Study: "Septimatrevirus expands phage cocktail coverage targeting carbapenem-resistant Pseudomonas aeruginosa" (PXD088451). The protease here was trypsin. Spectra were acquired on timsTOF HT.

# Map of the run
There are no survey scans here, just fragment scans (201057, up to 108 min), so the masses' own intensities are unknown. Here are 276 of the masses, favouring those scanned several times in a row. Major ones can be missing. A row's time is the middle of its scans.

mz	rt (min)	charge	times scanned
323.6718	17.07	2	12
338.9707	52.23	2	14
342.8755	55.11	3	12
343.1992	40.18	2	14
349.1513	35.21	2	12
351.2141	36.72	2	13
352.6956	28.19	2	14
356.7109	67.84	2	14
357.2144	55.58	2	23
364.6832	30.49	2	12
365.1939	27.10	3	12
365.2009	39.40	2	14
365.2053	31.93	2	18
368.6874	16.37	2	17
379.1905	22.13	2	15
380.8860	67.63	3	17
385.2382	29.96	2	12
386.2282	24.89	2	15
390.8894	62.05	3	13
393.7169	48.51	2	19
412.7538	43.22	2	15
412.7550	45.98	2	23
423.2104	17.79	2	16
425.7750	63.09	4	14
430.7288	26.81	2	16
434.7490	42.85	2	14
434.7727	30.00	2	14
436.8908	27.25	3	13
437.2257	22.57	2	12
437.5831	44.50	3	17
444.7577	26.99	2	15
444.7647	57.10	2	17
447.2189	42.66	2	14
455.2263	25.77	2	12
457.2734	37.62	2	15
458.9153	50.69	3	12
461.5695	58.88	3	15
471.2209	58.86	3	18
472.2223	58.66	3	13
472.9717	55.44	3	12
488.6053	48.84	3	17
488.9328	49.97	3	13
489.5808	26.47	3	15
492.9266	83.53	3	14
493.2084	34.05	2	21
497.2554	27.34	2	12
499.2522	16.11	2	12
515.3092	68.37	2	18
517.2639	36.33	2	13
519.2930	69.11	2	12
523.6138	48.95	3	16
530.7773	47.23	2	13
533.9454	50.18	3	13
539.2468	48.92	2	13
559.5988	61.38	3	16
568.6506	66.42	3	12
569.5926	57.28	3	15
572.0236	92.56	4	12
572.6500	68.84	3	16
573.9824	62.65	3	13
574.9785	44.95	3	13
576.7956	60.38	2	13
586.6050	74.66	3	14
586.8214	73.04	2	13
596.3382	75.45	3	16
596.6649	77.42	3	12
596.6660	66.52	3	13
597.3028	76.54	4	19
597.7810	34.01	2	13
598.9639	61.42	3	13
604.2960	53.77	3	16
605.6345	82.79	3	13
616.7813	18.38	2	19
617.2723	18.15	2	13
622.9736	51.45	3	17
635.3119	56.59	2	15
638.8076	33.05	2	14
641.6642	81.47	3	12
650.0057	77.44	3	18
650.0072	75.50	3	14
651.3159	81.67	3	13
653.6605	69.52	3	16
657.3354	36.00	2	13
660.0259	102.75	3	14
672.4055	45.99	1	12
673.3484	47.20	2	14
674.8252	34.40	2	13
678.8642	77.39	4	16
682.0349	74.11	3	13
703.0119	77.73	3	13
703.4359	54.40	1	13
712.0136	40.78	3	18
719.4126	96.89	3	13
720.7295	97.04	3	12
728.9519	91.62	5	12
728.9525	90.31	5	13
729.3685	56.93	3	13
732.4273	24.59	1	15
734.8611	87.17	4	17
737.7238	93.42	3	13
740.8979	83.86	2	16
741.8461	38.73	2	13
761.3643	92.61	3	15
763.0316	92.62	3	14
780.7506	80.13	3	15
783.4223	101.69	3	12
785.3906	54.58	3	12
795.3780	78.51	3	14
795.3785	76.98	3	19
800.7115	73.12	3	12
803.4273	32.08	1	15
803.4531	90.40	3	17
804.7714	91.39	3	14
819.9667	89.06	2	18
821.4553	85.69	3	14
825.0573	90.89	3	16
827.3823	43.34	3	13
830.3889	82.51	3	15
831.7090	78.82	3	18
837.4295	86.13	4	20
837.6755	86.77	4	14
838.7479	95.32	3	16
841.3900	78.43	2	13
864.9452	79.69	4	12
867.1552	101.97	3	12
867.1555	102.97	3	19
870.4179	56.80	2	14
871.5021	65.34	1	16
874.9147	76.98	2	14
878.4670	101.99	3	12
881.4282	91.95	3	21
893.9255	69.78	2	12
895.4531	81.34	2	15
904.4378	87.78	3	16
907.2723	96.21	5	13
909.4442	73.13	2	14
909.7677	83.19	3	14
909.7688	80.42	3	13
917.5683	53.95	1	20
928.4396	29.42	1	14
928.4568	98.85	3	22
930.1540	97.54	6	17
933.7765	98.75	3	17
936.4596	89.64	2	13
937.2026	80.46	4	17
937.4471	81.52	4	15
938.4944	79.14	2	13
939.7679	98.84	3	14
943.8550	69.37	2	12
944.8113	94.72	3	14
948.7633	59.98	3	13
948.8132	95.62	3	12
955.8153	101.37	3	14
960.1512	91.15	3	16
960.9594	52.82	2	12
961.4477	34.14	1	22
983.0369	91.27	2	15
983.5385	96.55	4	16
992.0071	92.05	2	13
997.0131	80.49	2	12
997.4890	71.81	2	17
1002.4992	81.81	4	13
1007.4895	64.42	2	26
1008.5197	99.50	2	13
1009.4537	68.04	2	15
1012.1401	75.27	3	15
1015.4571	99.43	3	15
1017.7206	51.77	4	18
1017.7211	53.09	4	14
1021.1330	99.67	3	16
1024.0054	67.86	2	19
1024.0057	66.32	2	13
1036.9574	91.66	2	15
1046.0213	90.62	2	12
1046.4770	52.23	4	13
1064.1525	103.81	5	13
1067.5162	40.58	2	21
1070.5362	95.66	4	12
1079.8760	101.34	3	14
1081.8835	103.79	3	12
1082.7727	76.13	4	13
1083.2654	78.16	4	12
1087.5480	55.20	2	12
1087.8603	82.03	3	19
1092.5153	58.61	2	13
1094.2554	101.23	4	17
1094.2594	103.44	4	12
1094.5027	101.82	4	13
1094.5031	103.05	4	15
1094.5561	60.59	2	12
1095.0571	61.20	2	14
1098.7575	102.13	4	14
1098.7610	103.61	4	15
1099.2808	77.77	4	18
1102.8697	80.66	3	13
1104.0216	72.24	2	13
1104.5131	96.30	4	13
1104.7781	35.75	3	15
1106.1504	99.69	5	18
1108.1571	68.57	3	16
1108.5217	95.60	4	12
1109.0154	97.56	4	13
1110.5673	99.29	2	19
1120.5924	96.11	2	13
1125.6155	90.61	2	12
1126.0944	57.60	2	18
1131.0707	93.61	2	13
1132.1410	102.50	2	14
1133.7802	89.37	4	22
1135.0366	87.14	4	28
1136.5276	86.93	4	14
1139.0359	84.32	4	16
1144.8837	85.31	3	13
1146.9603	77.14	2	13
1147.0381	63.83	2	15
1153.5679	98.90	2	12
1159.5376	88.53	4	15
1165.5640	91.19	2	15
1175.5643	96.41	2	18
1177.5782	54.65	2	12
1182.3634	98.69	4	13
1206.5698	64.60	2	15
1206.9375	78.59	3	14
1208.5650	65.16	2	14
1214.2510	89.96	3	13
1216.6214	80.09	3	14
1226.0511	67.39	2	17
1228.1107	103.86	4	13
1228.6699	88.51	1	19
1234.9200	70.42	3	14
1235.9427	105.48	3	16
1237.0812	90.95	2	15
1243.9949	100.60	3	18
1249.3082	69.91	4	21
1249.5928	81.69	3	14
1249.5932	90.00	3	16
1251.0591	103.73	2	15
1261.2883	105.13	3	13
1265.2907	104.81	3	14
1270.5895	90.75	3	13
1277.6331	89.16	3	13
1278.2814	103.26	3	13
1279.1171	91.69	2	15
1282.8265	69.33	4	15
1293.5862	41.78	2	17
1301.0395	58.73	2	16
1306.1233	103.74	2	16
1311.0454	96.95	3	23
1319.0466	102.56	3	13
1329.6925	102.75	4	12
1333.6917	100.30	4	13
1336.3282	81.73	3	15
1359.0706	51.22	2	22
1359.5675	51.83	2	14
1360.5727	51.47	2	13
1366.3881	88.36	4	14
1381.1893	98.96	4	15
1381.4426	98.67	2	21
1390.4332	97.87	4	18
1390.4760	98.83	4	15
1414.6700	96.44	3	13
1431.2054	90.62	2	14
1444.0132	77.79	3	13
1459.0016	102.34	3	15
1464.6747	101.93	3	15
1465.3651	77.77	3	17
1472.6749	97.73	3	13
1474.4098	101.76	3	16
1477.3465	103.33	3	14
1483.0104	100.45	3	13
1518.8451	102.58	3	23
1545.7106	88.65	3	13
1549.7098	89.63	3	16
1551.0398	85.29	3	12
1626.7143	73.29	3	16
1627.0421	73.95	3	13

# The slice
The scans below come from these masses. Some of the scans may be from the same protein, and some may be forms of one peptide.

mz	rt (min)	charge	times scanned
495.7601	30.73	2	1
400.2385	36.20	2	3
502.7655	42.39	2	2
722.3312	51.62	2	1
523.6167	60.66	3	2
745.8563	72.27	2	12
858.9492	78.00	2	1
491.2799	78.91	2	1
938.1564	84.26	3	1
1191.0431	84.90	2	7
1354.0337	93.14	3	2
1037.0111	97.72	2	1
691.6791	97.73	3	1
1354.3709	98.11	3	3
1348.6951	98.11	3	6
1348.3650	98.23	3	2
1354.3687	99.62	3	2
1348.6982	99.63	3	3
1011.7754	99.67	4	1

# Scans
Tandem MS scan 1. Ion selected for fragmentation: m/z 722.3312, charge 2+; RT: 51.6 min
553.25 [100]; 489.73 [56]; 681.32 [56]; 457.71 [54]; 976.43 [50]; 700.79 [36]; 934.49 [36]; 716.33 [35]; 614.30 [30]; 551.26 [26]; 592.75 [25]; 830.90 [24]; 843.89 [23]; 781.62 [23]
Interpreted peaks: none made
First choice: no confident match

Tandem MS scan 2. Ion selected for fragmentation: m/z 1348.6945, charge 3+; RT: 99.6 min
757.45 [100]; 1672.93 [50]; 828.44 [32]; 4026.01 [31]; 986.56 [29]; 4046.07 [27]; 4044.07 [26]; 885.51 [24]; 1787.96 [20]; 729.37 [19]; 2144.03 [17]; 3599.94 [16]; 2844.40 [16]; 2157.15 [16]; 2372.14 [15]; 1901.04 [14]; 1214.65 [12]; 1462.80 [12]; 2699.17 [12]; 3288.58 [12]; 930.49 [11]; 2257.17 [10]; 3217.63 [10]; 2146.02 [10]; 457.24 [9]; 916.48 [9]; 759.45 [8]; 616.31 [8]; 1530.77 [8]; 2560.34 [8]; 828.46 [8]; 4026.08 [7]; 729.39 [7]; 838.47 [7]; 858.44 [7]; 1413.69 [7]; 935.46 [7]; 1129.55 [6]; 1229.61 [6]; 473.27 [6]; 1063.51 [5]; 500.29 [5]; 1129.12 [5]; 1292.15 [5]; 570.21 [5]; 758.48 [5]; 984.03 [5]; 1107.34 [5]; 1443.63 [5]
Interpreted peaks:
m/z 757.45: y7
m/z 885.51: y8 +Q
m/z 986.56: y9 +T
m/z 1462.80: y13
m/z 1672.93: y15 +PI
m/z 1787.96: y16 +D
m/z 1901.04: y17 +L
m/z 2157.15: y19 +QQ
m/z 1214.65: y22²⁺ +ATV
m/z 729.37: b8
m/z 828.44: b9 +V
m/z 1229.61: b13
m/z 2144.03: b22
m/z 2372.14: b24 +LD
m/z 2844.40: b28
m/z 828.46: y15-NH3²⁺
m/z 4044.07: p
m/z 457.24: int. TVQQ
m/z 473.27: int. PIYV
First choice: SAVTEGALVTN[Deamidated]GQANAMATVQQLDPIYVDVTQPSTALLR (0.85)

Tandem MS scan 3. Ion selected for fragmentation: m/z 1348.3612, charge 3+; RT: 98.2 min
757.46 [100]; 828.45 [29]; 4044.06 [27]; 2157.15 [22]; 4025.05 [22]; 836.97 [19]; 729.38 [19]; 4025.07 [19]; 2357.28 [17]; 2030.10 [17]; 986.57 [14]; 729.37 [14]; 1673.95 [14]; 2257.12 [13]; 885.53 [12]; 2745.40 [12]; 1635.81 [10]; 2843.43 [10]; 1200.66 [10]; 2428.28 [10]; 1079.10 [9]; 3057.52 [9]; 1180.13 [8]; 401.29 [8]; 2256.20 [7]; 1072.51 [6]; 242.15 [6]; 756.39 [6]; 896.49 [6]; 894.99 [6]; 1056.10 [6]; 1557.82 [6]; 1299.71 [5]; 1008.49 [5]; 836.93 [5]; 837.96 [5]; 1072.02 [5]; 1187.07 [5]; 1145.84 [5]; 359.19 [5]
Compared with scan 2, this peptide measures about 1.00 Da lighter. Recurring here: that scan's b8, b9, y7, y8, y9 and y19. Shifted by that mass: that scan's b28 to 2843.43.
Interpreted peaks:
m/z 401.29: y3 +LLR
m/z 757.46: y7
m/z 885.53: y8 +Q
m/z 986.57: y9 +T
m/z 1200.66: y11 +DV
m/z 1299.71: y12 +V
m/z 836.97: y15²⁺ +PIY
m/z 2157.15: y19
m/z 1079.10: y19²⁺
m/z 2256.20: y20 +V
m/z 2357.28: y21 +T
m/z 2428.28: y22 +A
m/z 1557.82: y29²⁺
m/z 359.19: b4
m/z 729.38: b8
m/z 828.45: b9 +V
m/z 2843.43: b28
m/z 3057.52: b30 +DV
m/z 242.15: int. QL
First choice: SAVTEGALVTNGQANAMATVQQLDPIYVDVTQPSTALLR (0.90)

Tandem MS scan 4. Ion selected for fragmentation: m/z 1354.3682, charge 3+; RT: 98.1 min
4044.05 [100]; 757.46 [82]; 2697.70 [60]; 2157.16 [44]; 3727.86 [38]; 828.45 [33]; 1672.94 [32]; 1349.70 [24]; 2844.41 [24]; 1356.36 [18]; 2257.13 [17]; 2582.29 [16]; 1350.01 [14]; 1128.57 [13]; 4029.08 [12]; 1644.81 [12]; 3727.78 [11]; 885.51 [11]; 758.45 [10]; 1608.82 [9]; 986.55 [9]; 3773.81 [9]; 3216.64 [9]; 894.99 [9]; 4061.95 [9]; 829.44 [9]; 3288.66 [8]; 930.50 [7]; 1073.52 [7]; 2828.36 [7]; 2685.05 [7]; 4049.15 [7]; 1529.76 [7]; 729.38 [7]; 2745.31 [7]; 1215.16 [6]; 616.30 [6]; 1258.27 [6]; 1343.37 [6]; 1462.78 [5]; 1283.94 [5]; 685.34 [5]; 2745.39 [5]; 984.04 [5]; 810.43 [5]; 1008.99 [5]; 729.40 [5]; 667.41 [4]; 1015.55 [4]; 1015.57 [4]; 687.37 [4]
Interpreted peaks:
m/z 757.46: y7
m/z 885.51: y8 +Q
m/z 986.55: y9 +T
m/z 1462.78: y13
m/z 1672.94: y15 +PI
m/z 2157.16: y19
m/z 616.30: b7
m/z 729.38: b8 +L
m/z 828.45: b9 +V
m/z 810.43: b9-H2O
m/z 687.37: int. PIYVDV
First choice: SAVTEGALVTNGQANAM[Oxidation]ATVQQLDPIYVDVTQPSTALLR picked at isotope +2 (0.30); SAVTEGALVTN[Deamidated]GQANAM[Oxidation]ATVQQLDPIYVDVTQPSTALLR picked at isotope +1 (0.20)
The 1 Da shift has two readings: isotope or deamidation.

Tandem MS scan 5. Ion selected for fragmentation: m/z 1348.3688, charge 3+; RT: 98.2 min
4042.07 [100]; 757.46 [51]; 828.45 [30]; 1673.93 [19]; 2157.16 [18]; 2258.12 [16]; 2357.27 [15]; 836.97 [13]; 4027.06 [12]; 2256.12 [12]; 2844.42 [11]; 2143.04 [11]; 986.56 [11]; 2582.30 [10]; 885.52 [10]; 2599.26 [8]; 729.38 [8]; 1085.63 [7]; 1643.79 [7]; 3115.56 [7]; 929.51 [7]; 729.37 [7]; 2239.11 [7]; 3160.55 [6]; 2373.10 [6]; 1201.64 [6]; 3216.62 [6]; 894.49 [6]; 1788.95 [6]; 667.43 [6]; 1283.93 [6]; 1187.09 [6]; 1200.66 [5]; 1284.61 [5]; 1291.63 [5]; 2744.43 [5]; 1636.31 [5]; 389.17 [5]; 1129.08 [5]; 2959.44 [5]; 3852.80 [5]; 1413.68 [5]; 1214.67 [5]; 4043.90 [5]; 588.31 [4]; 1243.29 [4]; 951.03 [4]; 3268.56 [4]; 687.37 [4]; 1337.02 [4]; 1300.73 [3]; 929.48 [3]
The same precursor as scan 3 and at about the same time. Recurring here: that scan's b9, y7, y8, y9, y11, y15²⁺, y19 and y21.
Interpreted peaks:
m/z 757.46: y7
m/z 885.52: y8 +Q
m/z 986.56: y9 +T
m/z 1085.63: y10 +V
m/z 1200.66: y11 +D
m/z 836.97: y15²⁺
m/z 894.49: y16²⁺ +D
m/z 951.03: y17²⁺ +L
m/z 2157.16: y19 +QQ
m/z 2357.27: y21 +TV
m/z 1214.67: y22²⁺ +A
m/z 2744.43: y25 +NAM
m/z 729.38: b8
m/z 828.45: b9 +V
m/z 929.48: b10 +T
m/z 1413.68: b15
m/z 2143.04: b22
m/z 2256.12: b23 +L
m/z 2239.11: b23-NH3
m/z 3268.56: b32-H2O
m/z 588.31: int. PIYVD
m/z 687.37: int. PIYVDV
First choice: SAVTEGALVTNGQANAMATVQQLDPIYVDVTQPSTALLR (0.90)

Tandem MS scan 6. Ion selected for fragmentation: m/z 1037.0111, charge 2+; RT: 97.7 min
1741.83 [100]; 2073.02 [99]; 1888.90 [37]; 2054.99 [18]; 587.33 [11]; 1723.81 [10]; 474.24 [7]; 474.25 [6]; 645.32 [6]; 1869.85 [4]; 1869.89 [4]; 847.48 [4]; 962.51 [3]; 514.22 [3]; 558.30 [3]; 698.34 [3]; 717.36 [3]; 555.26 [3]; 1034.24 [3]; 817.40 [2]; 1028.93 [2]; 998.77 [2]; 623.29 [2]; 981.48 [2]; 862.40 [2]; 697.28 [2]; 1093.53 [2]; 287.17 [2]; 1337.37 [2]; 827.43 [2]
Interpreted peaks:
m/z 474.25: y4
m/z 587.33: y5 +L
m/z 847.48: y7 +FL
m/z 962.51: y8 +D
m/z 1093.53: y9 +M
m/z 1741.83: y15
m/z 1888.90: y16 +F
m/z 558.30: b5
m/z 645.32: b6 +S
m/z 817.40: b8 +AT
m/z 1723.81: y15-H2O
m/z 862.40: y15-H2O²⁺
m/z 698.34: b7-H2O
m/z 2073.02: p
First choice: ALFPESATYMDFLLNNAR (0.99)

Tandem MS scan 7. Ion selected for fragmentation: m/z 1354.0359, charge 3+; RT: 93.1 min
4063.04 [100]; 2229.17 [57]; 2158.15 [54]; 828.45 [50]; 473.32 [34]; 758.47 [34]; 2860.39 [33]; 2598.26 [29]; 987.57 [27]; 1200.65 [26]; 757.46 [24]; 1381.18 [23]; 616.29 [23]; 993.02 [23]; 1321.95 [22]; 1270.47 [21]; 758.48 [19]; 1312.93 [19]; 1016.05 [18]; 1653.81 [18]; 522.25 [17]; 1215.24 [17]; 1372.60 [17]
Interpreted peaks:
m/z 757.46: y7
m/z 1200.65: y11
m/z 616.29: b7
m/z 828.45: b9 +LV
m/z 758.47: y7 13C
First choice: SAVTEGALVTNGQANAM[Oxidation]ATVQQLDPIYVDVTQPSTALLR picked at isotope +1 (0.25); SAVTEGALVTNGQANAM[Oxidation]ATVQQ[Deamidated]LDPIYVDVTQPSTALLR (0.10); SAVTEGALVTN[Deamidated]GQANAM[Oxidation]ATVQQLDPIYVDVTQPSTALLR (0.10); SAVTEGALVTNGQANAM[Oxidation]ATVQ[Deamidated]QLDPIYVDVTQPSTALLR (0.10)

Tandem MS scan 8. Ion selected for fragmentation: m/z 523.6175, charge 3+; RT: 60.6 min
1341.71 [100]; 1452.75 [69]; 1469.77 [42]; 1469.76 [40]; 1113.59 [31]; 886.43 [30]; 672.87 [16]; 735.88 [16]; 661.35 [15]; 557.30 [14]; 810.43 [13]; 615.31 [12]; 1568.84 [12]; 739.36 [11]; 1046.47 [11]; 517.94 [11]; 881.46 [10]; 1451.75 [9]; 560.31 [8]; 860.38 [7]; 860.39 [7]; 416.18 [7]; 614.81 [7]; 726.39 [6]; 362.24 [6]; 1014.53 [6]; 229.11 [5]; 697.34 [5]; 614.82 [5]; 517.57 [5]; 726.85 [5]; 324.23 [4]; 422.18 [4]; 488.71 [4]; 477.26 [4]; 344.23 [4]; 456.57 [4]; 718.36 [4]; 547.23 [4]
Interpreted peaks:
m/z 362.24: y3 +KSK
m/z 477.26: y4 +D
m/z 739.36: y6 +DF
m/z 886.43: y7 +F
m/z 1014.53: y8 +K
m/z 1113.59: y9 +V
m/z 557.30: y9²⁺
m/z 614.81: y10²⁺ +D
m/z 1341.71: y11 +L
m/z 1469.76: y12 +Q
m/z 344.23: y3-H2O
m/z 1451.75: y12-H2O
m/z 1452.75: y12-NH3
m/z 726.39: y12-H2O²⁺
m/z 517.94: p-NH3³⁺
m/z 1568.84: p
First choice: VQLDVKFDFDKSK (0.99)

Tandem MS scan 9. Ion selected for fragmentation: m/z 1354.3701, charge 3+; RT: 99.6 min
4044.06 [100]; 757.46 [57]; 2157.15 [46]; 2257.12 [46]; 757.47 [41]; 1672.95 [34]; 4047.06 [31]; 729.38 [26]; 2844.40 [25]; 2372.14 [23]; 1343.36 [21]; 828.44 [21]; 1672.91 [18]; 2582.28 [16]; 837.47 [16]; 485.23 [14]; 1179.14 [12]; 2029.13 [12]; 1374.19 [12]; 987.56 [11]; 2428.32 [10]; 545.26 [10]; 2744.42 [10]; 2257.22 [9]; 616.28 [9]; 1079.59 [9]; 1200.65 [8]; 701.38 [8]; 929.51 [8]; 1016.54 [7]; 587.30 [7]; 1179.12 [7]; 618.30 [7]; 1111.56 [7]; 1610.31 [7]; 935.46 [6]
Interpreted peaks:
m/z 757.46: y7
m/z 1200.65: y11
m/z 1672.91: y15
m/z 2029.13: y18 +QLD
m/z 2157.15: y19 +Q
m/z 1179.14: y21²⁺ +TV
m/z 2428.32: y22 +A
m/z 545.26: b6
m/z 729.38: b8 +AL
m/z 828.44: b9 +V
m/z 929.51: b10 +T
m/z 701.38: a8
First choice: SAVTEGALVTNGQANAM[Oxidation]ATVQQLDPIYVDVTQPSTALLR picked at isotope +2 (0.60); SAVTEGALVTN[Deamidated]GQANAM[Oxidation]ATVQQLDPIYVDVTQPSTALLR picked at isotope +1 (0.20)
The 1 Da shift has two readings: isotope or deamidation.

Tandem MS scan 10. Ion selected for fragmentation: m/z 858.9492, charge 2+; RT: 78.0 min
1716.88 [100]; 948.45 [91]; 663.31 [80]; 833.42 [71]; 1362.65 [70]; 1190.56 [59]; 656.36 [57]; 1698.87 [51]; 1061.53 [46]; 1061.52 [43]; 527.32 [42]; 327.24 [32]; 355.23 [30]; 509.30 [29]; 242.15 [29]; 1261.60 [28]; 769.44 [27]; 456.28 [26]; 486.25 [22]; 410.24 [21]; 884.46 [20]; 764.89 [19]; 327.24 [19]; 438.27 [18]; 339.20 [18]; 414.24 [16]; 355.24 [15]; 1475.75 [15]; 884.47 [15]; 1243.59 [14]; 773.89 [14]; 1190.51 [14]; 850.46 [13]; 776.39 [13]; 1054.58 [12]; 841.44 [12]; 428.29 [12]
Interpreted peaks:
m/z 663.31: y5
m/z 776.39: y6 +I
m/z 833.42: y7 +G
m/z 948.45: y8 +D
m/z 1061.53: y9 +L
m/z 1190.56: y10 +E
m/z 1261.60: y11 +A
m/z 1362.65: y12 +T
m/z 1475.75: y13 +L
m/z 773.89: y14²⁺ +A
m/z 242.15: b3 +VAA
m/z 355.23: b4 +L
m/z 456.28: b5 +T
m/z 527.32: b6 +A
m/z 656.36: b7 +E
m/z 769.44: b8 +L
m/z 884.47: b9 +D
m/z 1054.58: b11 +GI
m/z 1243.59: y11-H2O
m/z 764.89: y14-H2O²⁺
m/z 438.27: b5-H2O
m/z 509.30: b6-H2O
m/z 327.24: a4
m/z 1716.88: p
First choice: VAALTAELDGINDTWK (0.99)

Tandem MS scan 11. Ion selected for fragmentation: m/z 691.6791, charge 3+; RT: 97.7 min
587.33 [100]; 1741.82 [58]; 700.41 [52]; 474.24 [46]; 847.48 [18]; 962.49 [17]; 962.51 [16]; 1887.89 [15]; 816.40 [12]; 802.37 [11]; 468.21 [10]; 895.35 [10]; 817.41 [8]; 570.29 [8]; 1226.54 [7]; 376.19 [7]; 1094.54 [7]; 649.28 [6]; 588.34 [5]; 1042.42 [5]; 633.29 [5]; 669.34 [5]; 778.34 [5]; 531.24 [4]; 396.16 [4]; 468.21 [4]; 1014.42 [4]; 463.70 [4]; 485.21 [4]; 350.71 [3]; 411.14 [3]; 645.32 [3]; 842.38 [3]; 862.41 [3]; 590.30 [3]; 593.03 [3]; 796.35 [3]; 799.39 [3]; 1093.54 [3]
Same neutral mass as scan 6, in a different charge state and at about the same time. Shared peaks include that scan's b6, b8, y4, y5, y7, y8, y9 and y15.
Interpreted peaks:
m/z 474.24: y4
m/z 587.33: y5 +L
m/z 700.41: y6 +L
m/z 350.71: y6²⁺
m/z 847.48: y7 +F
m/z 962.51: y8 +D
m/z 1093.54: y9 +M
m/z 1741.82: y15
m/z 645.32: b6
m/z 817.41: b8 +AT
m/z 1226.54: b11 +YMD
m/z 570.29: y5-NH3
m/z 862.41: y15-H2O²⁺
m/z 799.39: b8-H2O
m/z 649.28: int. PESATY
First choice: ALFPESATYMDFLLNNAR (0.99)

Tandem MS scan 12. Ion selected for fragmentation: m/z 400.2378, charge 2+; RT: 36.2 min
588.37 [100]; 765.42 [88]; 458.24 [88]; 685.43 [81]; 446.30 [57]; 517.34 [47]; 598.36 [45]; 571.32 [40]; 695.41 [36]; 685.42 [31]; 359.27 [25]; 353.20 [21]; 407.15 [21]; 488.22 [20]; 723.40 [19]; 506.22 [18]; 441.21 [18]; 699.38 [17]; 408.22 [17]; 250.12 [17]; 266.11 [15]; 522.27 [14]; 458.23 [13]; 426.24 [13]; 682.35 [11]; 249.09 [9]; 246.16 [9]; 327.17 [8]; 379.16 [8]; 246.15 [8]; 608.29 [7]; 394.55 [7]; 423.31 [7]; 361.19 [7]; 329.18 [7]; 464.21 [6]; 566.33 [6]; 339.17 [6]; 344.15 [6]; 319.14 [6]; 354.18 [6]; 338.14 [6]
Interpreted peaks:
m/z 359.27: y3 +VLK
m/z 446.30: y4 +S
m/z 517.34: y5 +A
m/z 588.37: y6 +A
m/z 685.43: y7 +P
m/z 354.18: b4
m/z 441.21: b5 +S
m/z 266.11: b3-NH3
m/z 522.27: b6-H2O
m/z 327.17: int. PAAS
First choice: NPAASVLK (0.99)

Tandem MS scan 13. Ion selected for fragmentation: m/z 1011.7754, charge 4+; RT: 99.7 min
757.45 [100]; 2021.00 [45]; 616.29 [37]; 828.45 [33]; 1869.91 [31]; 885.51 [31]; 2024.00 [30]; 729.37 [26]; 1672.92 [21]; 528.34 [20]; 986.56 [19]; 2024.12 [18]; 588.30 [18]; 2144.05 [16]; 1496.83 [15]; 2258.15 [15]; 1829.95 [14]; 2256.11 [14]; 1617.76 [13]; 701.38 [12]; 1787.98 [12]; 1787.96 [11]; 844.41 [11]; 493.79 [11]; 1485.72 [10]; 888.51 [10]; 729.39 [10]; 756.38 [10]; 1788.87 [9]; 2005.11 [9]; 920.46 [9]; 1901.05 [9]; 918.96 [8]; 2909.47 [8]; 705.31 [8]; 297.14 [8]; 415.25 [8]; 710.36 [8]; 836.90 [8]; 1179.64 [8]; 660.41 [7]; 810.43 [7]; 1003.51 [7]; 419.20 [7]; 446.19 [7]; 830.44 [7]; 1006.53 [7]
The same neutral mass as scan 2, at another charge and at about the same time. Recurring here: scan 2's b9, b22, y7, y8, y9, y15, y16 and y17.
Interpreted peaks:
m/z 660.41: y6
m/z 757.45: y7 +P
m/z 885.51: y8 +Q
m/z 986.56: y9 +T
m/z 493.79: y9²⁺
m/z 1672.92: y15
m/z 1787.96: y16 +D
m/z 1901.05: y17 +L
m/z 616.29: b7
m/z 729.37: b8 +L
m/z 828.45: b9 +V
m/z 1485.72: b16
m/z 1788.87: b19 +MAT
m/z 2144.05: b22 +VQQ
m/z 1006.53: y18-NH3²⁺
m/z 810.43: b9-H2O
m/z 1869.91: b20-H2O
m/z 701.38: a8
m/z 588.30: int. PIYVD
First choice: SAVTEGALVTN[Deamidated]GQANAMATVQQLDPIYVDVTQPSTALLR (0.65); SAVTEGALVTNGQAN[Deamidated]AMATVQQLDPIYVDVTQPSTALLR (0.15)
Too few site-determining ions to place the modification firmly.

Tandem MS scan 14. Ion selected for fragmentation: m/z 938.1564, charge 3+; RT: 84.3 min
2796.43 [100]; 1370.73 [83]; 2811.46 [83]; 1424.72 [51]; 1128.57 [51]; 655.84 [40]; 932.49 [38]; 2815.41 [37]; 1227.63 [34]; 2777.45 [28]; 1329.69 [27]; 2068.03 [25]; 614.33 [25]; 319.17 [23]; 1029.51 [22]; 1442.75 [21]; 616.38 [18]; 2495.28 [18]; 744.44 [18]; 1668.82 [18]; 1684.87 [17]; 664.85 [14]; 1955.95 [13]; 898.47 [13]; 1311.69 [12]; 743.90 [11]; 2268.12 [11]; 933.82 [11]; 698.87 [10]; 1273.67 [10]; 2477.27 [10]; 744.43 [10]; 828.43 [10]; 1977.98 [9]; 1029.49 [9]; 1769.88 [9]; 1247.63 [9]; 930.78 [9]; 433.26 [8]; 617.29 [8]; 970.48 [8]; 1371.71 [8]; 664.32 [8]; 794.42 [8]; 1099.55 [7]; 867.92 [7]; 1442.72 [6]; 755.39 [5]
Interpreted peaks:
m/z 319.17: y3 +GSR
m/z 616.38: y6 +ALI
m/z 744.44: y7 +Q
m/z 1273.67: y12
m/z 1370.73: y13 +P
m/z 1684.87: y16 +VTN
m/z 898.47: b9
m/z 1029.49: b10 +M
m/z 1128.57: b11 +V
m/z 1227.63: b12 +V
m/z 614.33: b12²⁺
m/z 664.85: b13²⁺ +T
m/z 1442.72: b14 +N
m/z 1668.82: b16 +PE
m/z 1769.88: b17 +T
m/z 1955.95: b19 +GE
m/z 2268.12: b22 +IQA
m/z 1247.63: b24²⁺ +LI
m/z 655.84: b13-H2O²⁺
m/z 1424.72: b14-H2O
m/z 2477.27: b24-NH3
m/z 932.49: p-NH3³⁺
First choice: KGVDQVEAAMVVTNPETGEIQALIGSR (0.99)

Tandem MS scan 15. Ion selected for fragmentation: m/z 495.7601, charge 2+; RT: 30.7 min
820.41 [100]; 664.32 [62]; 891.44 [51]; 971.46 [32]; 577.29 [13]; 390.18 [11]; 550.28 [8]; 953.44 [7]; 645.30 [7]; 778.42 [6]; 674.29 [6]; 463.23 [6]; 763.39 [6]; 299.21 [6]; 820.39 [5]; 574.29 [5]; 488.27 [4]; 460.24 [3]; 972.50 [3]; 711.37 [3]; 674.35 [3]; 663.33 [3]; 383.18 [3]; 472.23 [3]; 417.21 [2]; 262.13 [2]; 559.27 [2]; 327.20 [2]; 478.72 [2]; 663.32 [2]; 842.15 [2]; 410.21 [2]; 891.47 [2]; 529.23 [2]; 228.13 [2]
Interpreted peaks:
m/z 262.13: y2 +DK
m/z 577.29: y5 +SVE
m/z 664.32: y6 +S
m/z 763.39: y7 +V
m/z 820.41: y8 +G
m/z 891.44: y9 +A
m/z 228.13: b3 +VAG
m/z 327.20: b4 +V
m/z 472.23: y4-H2O
m/z 559.27: y5-H2O
m/z 711.37: b8-H2O
m/z 299.21: a4
First choice: VAGVSSVEDK (0.99)

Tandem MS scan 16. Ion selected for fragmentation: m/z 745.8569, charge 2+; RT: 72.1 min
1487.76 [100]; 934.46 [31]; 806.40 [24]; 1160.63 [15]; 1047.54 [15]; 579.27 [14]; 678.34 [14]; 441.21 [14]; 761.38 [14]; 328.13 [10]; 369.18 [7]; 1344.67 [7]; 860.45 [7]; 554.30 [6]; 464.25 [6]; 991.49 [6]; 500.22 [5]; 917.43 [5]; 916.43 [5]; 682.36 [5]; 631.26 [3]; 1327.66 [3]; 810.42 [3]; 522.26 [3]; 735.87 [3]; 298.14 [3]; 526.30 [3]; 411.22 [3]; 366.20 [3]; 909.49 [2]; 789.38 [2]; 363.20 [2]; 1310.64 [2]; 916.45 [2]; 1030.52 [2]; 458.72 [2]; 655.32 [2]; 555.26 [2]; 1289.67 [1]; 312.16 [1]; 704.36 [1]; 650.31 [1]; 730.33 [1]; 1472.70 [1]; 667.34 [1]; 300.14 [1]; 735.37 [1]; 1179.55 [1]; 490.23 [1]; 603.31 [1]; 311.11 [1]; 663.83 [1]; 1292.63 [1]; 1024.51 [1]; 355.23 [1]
Interpreted peaks: none made
First choice: FTLFDSEEAAMAR picked at isotope +3 (0.60); EMVQTLGELADER (0.05)
The evidence is split between these peptides.

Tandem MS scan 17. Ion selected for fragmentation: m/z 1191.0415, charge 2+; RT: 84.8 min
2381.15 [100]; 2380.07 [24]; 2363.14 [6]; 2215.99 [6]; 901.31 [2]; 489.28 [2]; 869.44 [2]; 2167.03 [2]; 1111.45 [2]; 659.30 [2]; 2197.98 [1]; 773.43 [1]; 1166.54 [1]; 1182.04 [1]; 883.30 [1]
Interpreted peaks: none made
First choice: no peptide assigned

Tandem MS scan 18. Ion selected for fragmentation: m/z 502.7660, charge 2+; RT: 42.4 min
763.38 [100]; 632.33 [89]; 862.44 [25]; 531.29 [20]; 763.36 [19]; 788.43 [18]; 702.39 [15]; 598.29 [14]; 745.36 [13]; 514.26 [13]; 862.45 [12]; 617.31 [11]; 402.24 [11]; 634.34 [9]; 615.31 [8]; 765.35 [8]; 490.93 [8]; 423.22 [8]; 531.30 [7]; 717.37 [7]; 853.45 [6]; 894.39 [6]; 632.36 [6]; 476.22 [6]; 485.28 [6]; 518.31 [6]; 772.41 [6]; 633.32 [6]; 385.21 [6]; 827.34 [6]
Interpreted peaks:
m/z 402.24: y3 +LNR
m/z 531.29: y4 +E
m/z 632.33: y5 +T
m/z 763.38: y6 +M
m/z 862.44: y7 +V
m/z 514.26: y4-NH3
m/z 615.31: y5-NH3
m/z 745.36: y6-H2O
First choice: AAVMTELNR (0.99)

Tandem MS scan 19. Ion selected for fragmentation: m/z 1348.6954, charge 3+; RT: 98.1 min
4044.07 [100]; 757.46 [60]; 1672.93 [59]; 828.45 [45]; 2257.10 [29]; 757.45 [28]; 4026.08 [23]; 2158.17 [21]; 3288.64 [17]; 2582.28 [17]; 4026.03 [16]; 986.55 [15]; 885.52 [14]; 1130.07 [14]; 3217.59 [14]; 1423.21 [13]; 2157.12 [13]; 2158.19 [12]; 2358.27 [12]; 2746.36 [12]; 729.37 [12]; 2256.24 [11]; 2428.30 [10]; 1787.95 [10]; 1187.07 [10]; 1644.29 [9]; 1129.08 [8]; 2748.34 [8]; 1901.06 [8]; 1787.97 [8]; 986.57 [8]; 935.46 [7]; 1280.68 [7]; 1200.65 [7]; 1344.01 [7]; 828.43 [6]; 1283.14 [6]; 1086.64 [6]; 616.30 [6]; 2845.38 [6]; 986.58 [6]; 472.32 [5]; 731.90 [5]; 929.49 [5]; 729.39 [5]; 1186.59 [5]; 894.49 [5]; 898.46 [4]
Same precursor as scan 2. Recurring here: that scan's b9, y7, y8, y9, y15, y16, y17 and y19.
Interpreted peaks:
m/z 472.32: y4
m/z 757.46: y7 +PST
m/z 885.52: y8 +Q
m/z 986.57: y9 +T
m/z 1200.65: y11 +DV
m/z 731.90: y13²⁺ +YV
m/z 1672.93: y15 +PI
m/z 1787.95: y16 +D
m/z 894.49: y16²⁺
m/z 1901.06: y17 +L
m/z 2157.12: y19 +QQ
m/z 2256.24: y20 +V
m/z 2428.30: y22 +AT
m/z 616.30: b7
m/z 729.37: b8 +L
m/z 828.45: b9 +V
m/z 929.49: b10 +T
m/z 2257.10: b23
m/z 2582.28: b26 +DPI
m/z 4044.07: p
First choice: SAVTEGALVTN[Deamidated]GQANAMATVQQLDPIYVDVTQPSTALLR (0.60); SAVTEGALVTNGQAN[Deamidated]AMATVQQLDPIYVDVTQPSTALLR (0.15)
Too few site-determining ions to place the modification firmly.

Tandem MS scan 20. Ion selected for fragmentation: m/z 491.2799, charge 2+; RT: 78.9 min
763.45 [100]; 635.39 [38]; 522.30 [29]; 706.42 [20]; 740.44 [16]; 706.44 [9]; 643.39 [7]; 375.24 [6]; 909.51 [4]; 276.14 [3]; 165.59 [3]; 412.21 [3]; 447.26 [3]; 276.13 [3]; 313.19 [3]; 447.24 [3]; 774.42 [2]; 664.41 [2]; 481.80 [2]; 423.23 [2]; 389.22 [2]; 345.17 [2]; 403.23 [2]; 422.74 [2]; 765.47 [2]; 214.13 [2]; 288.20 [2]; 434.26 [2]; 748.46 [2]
Interpreted peaks:
m/z 375.24: y3 +SLR
m/z 522.30: y4 +F
m/z 635.39: y5 +L
m/z 706.42: y6 +A
m/z 763.45: y7 +G
m/z 276.14: b3 +AFG
m/z 447.24: y8-NH3²⁺
First choice: AFGALFSLR (0.99)

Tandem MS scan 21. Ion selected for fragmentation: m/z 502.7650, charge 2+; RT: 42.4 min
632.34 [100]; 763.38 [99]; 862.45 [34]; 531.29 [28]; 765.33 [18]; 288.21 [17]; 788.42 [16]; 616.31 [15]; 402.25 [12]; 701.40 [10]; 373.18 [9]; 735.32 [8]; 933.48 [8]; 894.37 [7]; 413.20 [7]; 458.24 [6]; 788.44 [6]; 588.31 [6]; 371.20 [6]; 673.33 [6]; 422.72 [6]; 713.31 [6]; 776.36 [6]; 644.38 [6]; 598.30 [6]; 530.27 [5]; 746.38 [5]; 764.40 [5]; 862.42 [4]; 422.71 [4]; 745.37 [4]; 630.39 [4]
The same precursor as scan 18 and at about the same time. Shared peaks include that scan's y3, y4, y5, y6 and y7.
Interpreted peaks:
m/z 402.25: y3 +LNR
m/z 531.29: y4 +E
m/z 632.34: y5 +T
m/z 763.38: y6 +M
m/z 862.45: y7 +V
m/z 933.48: y8 +A
m/z 373.18: b4
m/z 745.37: y6-H2O
m/z 422.72: y7-H2O²⁺
m/z 458.24: y8-H2O²⁺
First choice: AAVMTELNR (0.99)

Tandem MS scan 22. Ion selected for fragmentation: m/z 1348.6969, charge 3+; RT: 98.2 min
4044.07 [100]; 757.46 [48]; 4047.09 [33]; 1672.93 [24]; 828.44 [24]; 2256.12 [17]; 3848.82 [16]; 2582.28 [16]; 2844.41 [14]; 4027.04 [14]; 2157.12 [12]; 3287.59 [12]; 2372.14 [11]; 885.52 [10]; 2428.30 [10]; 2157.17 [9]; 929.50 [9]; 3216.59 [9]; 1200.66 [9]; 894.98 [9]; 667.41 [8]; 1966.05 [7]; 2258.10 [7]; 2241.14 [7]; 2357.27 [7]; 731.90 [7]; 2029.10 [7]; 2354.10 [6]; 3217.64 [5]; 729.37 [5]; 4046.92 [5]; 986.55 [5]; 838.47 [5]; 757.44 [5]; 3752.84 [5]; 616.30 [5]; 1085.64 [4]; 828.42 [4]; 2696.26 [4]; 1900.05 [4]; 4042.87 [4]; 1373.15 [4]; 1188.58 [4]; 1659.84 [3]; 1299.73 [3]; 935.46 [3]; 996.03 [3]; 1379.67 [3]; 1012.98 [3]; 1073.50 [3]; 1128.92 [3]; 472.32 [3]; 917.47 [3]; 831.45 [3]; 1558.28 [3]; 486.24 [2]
The same precursor as scan 2. Recurring here: that scan's b9, b24, b28, y7, y8, y9, y15 and y19.
Interpreted peaks:
m/z 472.32: y4
m/z 757.46: y7 +PST
m/z 885.52: y8 +Q
m/z 986.55: y9 +T
m/z 1085.64: y10 +V
m/z 1200.66: y11 +D
m/z 1299.73: y12 +V
m/z 731.90: y13²⁺ +Y
m/z 1672.93: y15 +PI
m/z 2029.10: y18 +QLD
m/z 2157.17: y19 +Q
m/z 2357.27: y21 +TV
m/z 2428.30: y22 +A
m/z 1558.28: y29²⁺
m/z 3216.59: y30 +T
m/z 616.30: b7
m/z 729.37: b8 +L
m/z 828.44: b9 +V
m/z 929.50: b10 +T
m/z 2372.14: b24
m/z 2582.28: b26 +PI
m/z 2844.41: b28 +YV
m/z 3287.59: b32
m/z 2354.10: b24-H2O
m/z 4044.07: p
First choice: SAVTEGALVTN[Deamidated]GQANAMATVQQLDPIYVDVTQPSTALLR (0.65); SAVTEGALVTNGQAN[Deamidated]AMATVQQLDPIYVDVTQPSTALLR (0.15)
Too few site-determining ions to place the modification firmly.

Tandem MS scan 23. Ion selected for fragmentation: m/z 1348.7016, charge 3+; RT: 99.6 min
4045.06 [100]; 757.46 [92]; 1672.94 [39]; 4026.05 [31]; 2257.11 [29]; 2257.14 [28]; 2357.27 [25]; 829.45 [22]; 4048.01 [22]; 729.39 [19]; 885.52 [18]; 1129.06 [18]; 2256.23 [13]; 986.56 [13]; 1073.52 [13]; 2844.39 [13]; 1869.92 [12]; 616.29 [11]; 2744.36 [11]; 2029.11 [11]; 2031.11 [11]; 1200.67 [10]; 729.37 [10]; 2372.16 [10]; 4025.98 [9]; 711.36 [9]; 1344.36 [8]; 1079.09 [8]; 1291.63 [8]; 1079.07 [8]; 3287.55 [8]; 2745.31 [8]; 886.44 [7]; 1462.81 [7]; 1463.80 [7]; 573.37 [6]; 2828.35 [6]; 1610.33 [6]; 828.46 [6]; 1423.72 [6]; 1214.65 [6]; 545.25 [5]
The same precursor as scan 2 and at about the same time. The peaks in common include scan 2's b24, b28, y7, y8, y9, y13, y15 and y22²⁺.
Interpreted peaks:
m/z 573.37: y5
m/z 757.46: y7 +PS
m/z 885.52: y8 +Q
m/z 986.56: y9 +T
m/z 1200.67: y11 +DV
m/z 1462.81: y13 +YV
m/z 1672.94: y15 +PI
m/z 2029.11: y18 +QLD
m/z 1079.09: y19²⁺ +Q
m/z 2256.23: y20 +V
m/z 2357.27: y21 +T
m/z 1214.65: y22²⁺ +A
m/z 545.25: b6
m/z 616.29: b7 +A
m/z 729.39: b8 +L
m/z 2257.11: b23
m/z 2372.16: b24 +D
m/z 2745.31: b27 +PIY
m/z 2844.39: b28 +V
m/z 3287.55: b32
m/z 828.46: y15-NH3²⁺
m/z 711.36: b8-H2O
m/z 1869.92: b20-H2O
m/z 1463.80: y13 13C
First choice: SAVTEGALVTN[Deamidated]GQANAMATVQQLDPIYVDVTQPSTALLR (0.65); SAVTEGALVTNGQAN[Deamidated]AMATVQQLDPIYVDVTQPSTALLR (0.10)
Too few site-determining ions to place the modification firmly.

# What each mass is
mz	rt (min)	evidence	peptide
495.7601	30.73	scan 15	VAGVSSVEDK
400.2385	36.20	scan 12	NPAASVLK
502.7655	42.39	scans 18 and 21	AAVMTELNR
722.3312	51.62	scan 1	unknown
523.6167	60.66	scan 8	VQLDVKFDFDKSK
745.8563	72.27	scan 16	FTLFDSEEAAMAR picked at isotope +3 (uncertain)
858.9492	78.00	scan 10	VAALTAELDGINDTWK
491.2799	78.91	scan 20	AFGALFSLR
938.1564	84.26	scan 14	KGVDQVEAAMVVTNPETGEIQALIGSR
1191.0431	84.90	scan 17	unknown
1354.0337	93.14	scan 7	SAVTEGALVTNGQANAM[Oxidation]ATVQQLDPIYVDVTQPSTALLR picked at isotope +1 (only a guess)
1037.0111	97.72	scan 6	ALFPESATYMDFLLNNAR
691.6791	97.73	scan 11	ALFPESATYMDFLLNNAR
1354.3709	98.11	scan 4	SAVTEGALVTNGQANAM[Oxidation]ATVQQLDPIYVDVTQPSTALLR picked at isotope +2 (only a guess)
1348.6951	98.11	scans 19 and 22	SAVTEGALVTN[Deamidated]GQANAMATVQQLDPIYVDVTQPSTALLR (uncertain)
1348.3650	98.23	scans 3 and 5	SAVTEGALVTNGQANAMATVQQLDPIYVDVTQPSTALLR
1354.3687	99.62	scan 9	SAVTEGALVTNGQANAM[Oxidation]ATVQQLDPIYVDVTQPSTALLR picked at isotope +2 (uncertain)
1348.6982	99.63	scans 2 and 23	SAVTEGALVTN[Deamidated]GQANAMATVQQLDPIYVDVTQPSTALLR
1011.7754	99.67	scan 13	SAVTEGALVTN[Deamidated]GQANAMATVQQLDPIYVDVTQPSTALLR (uncertain)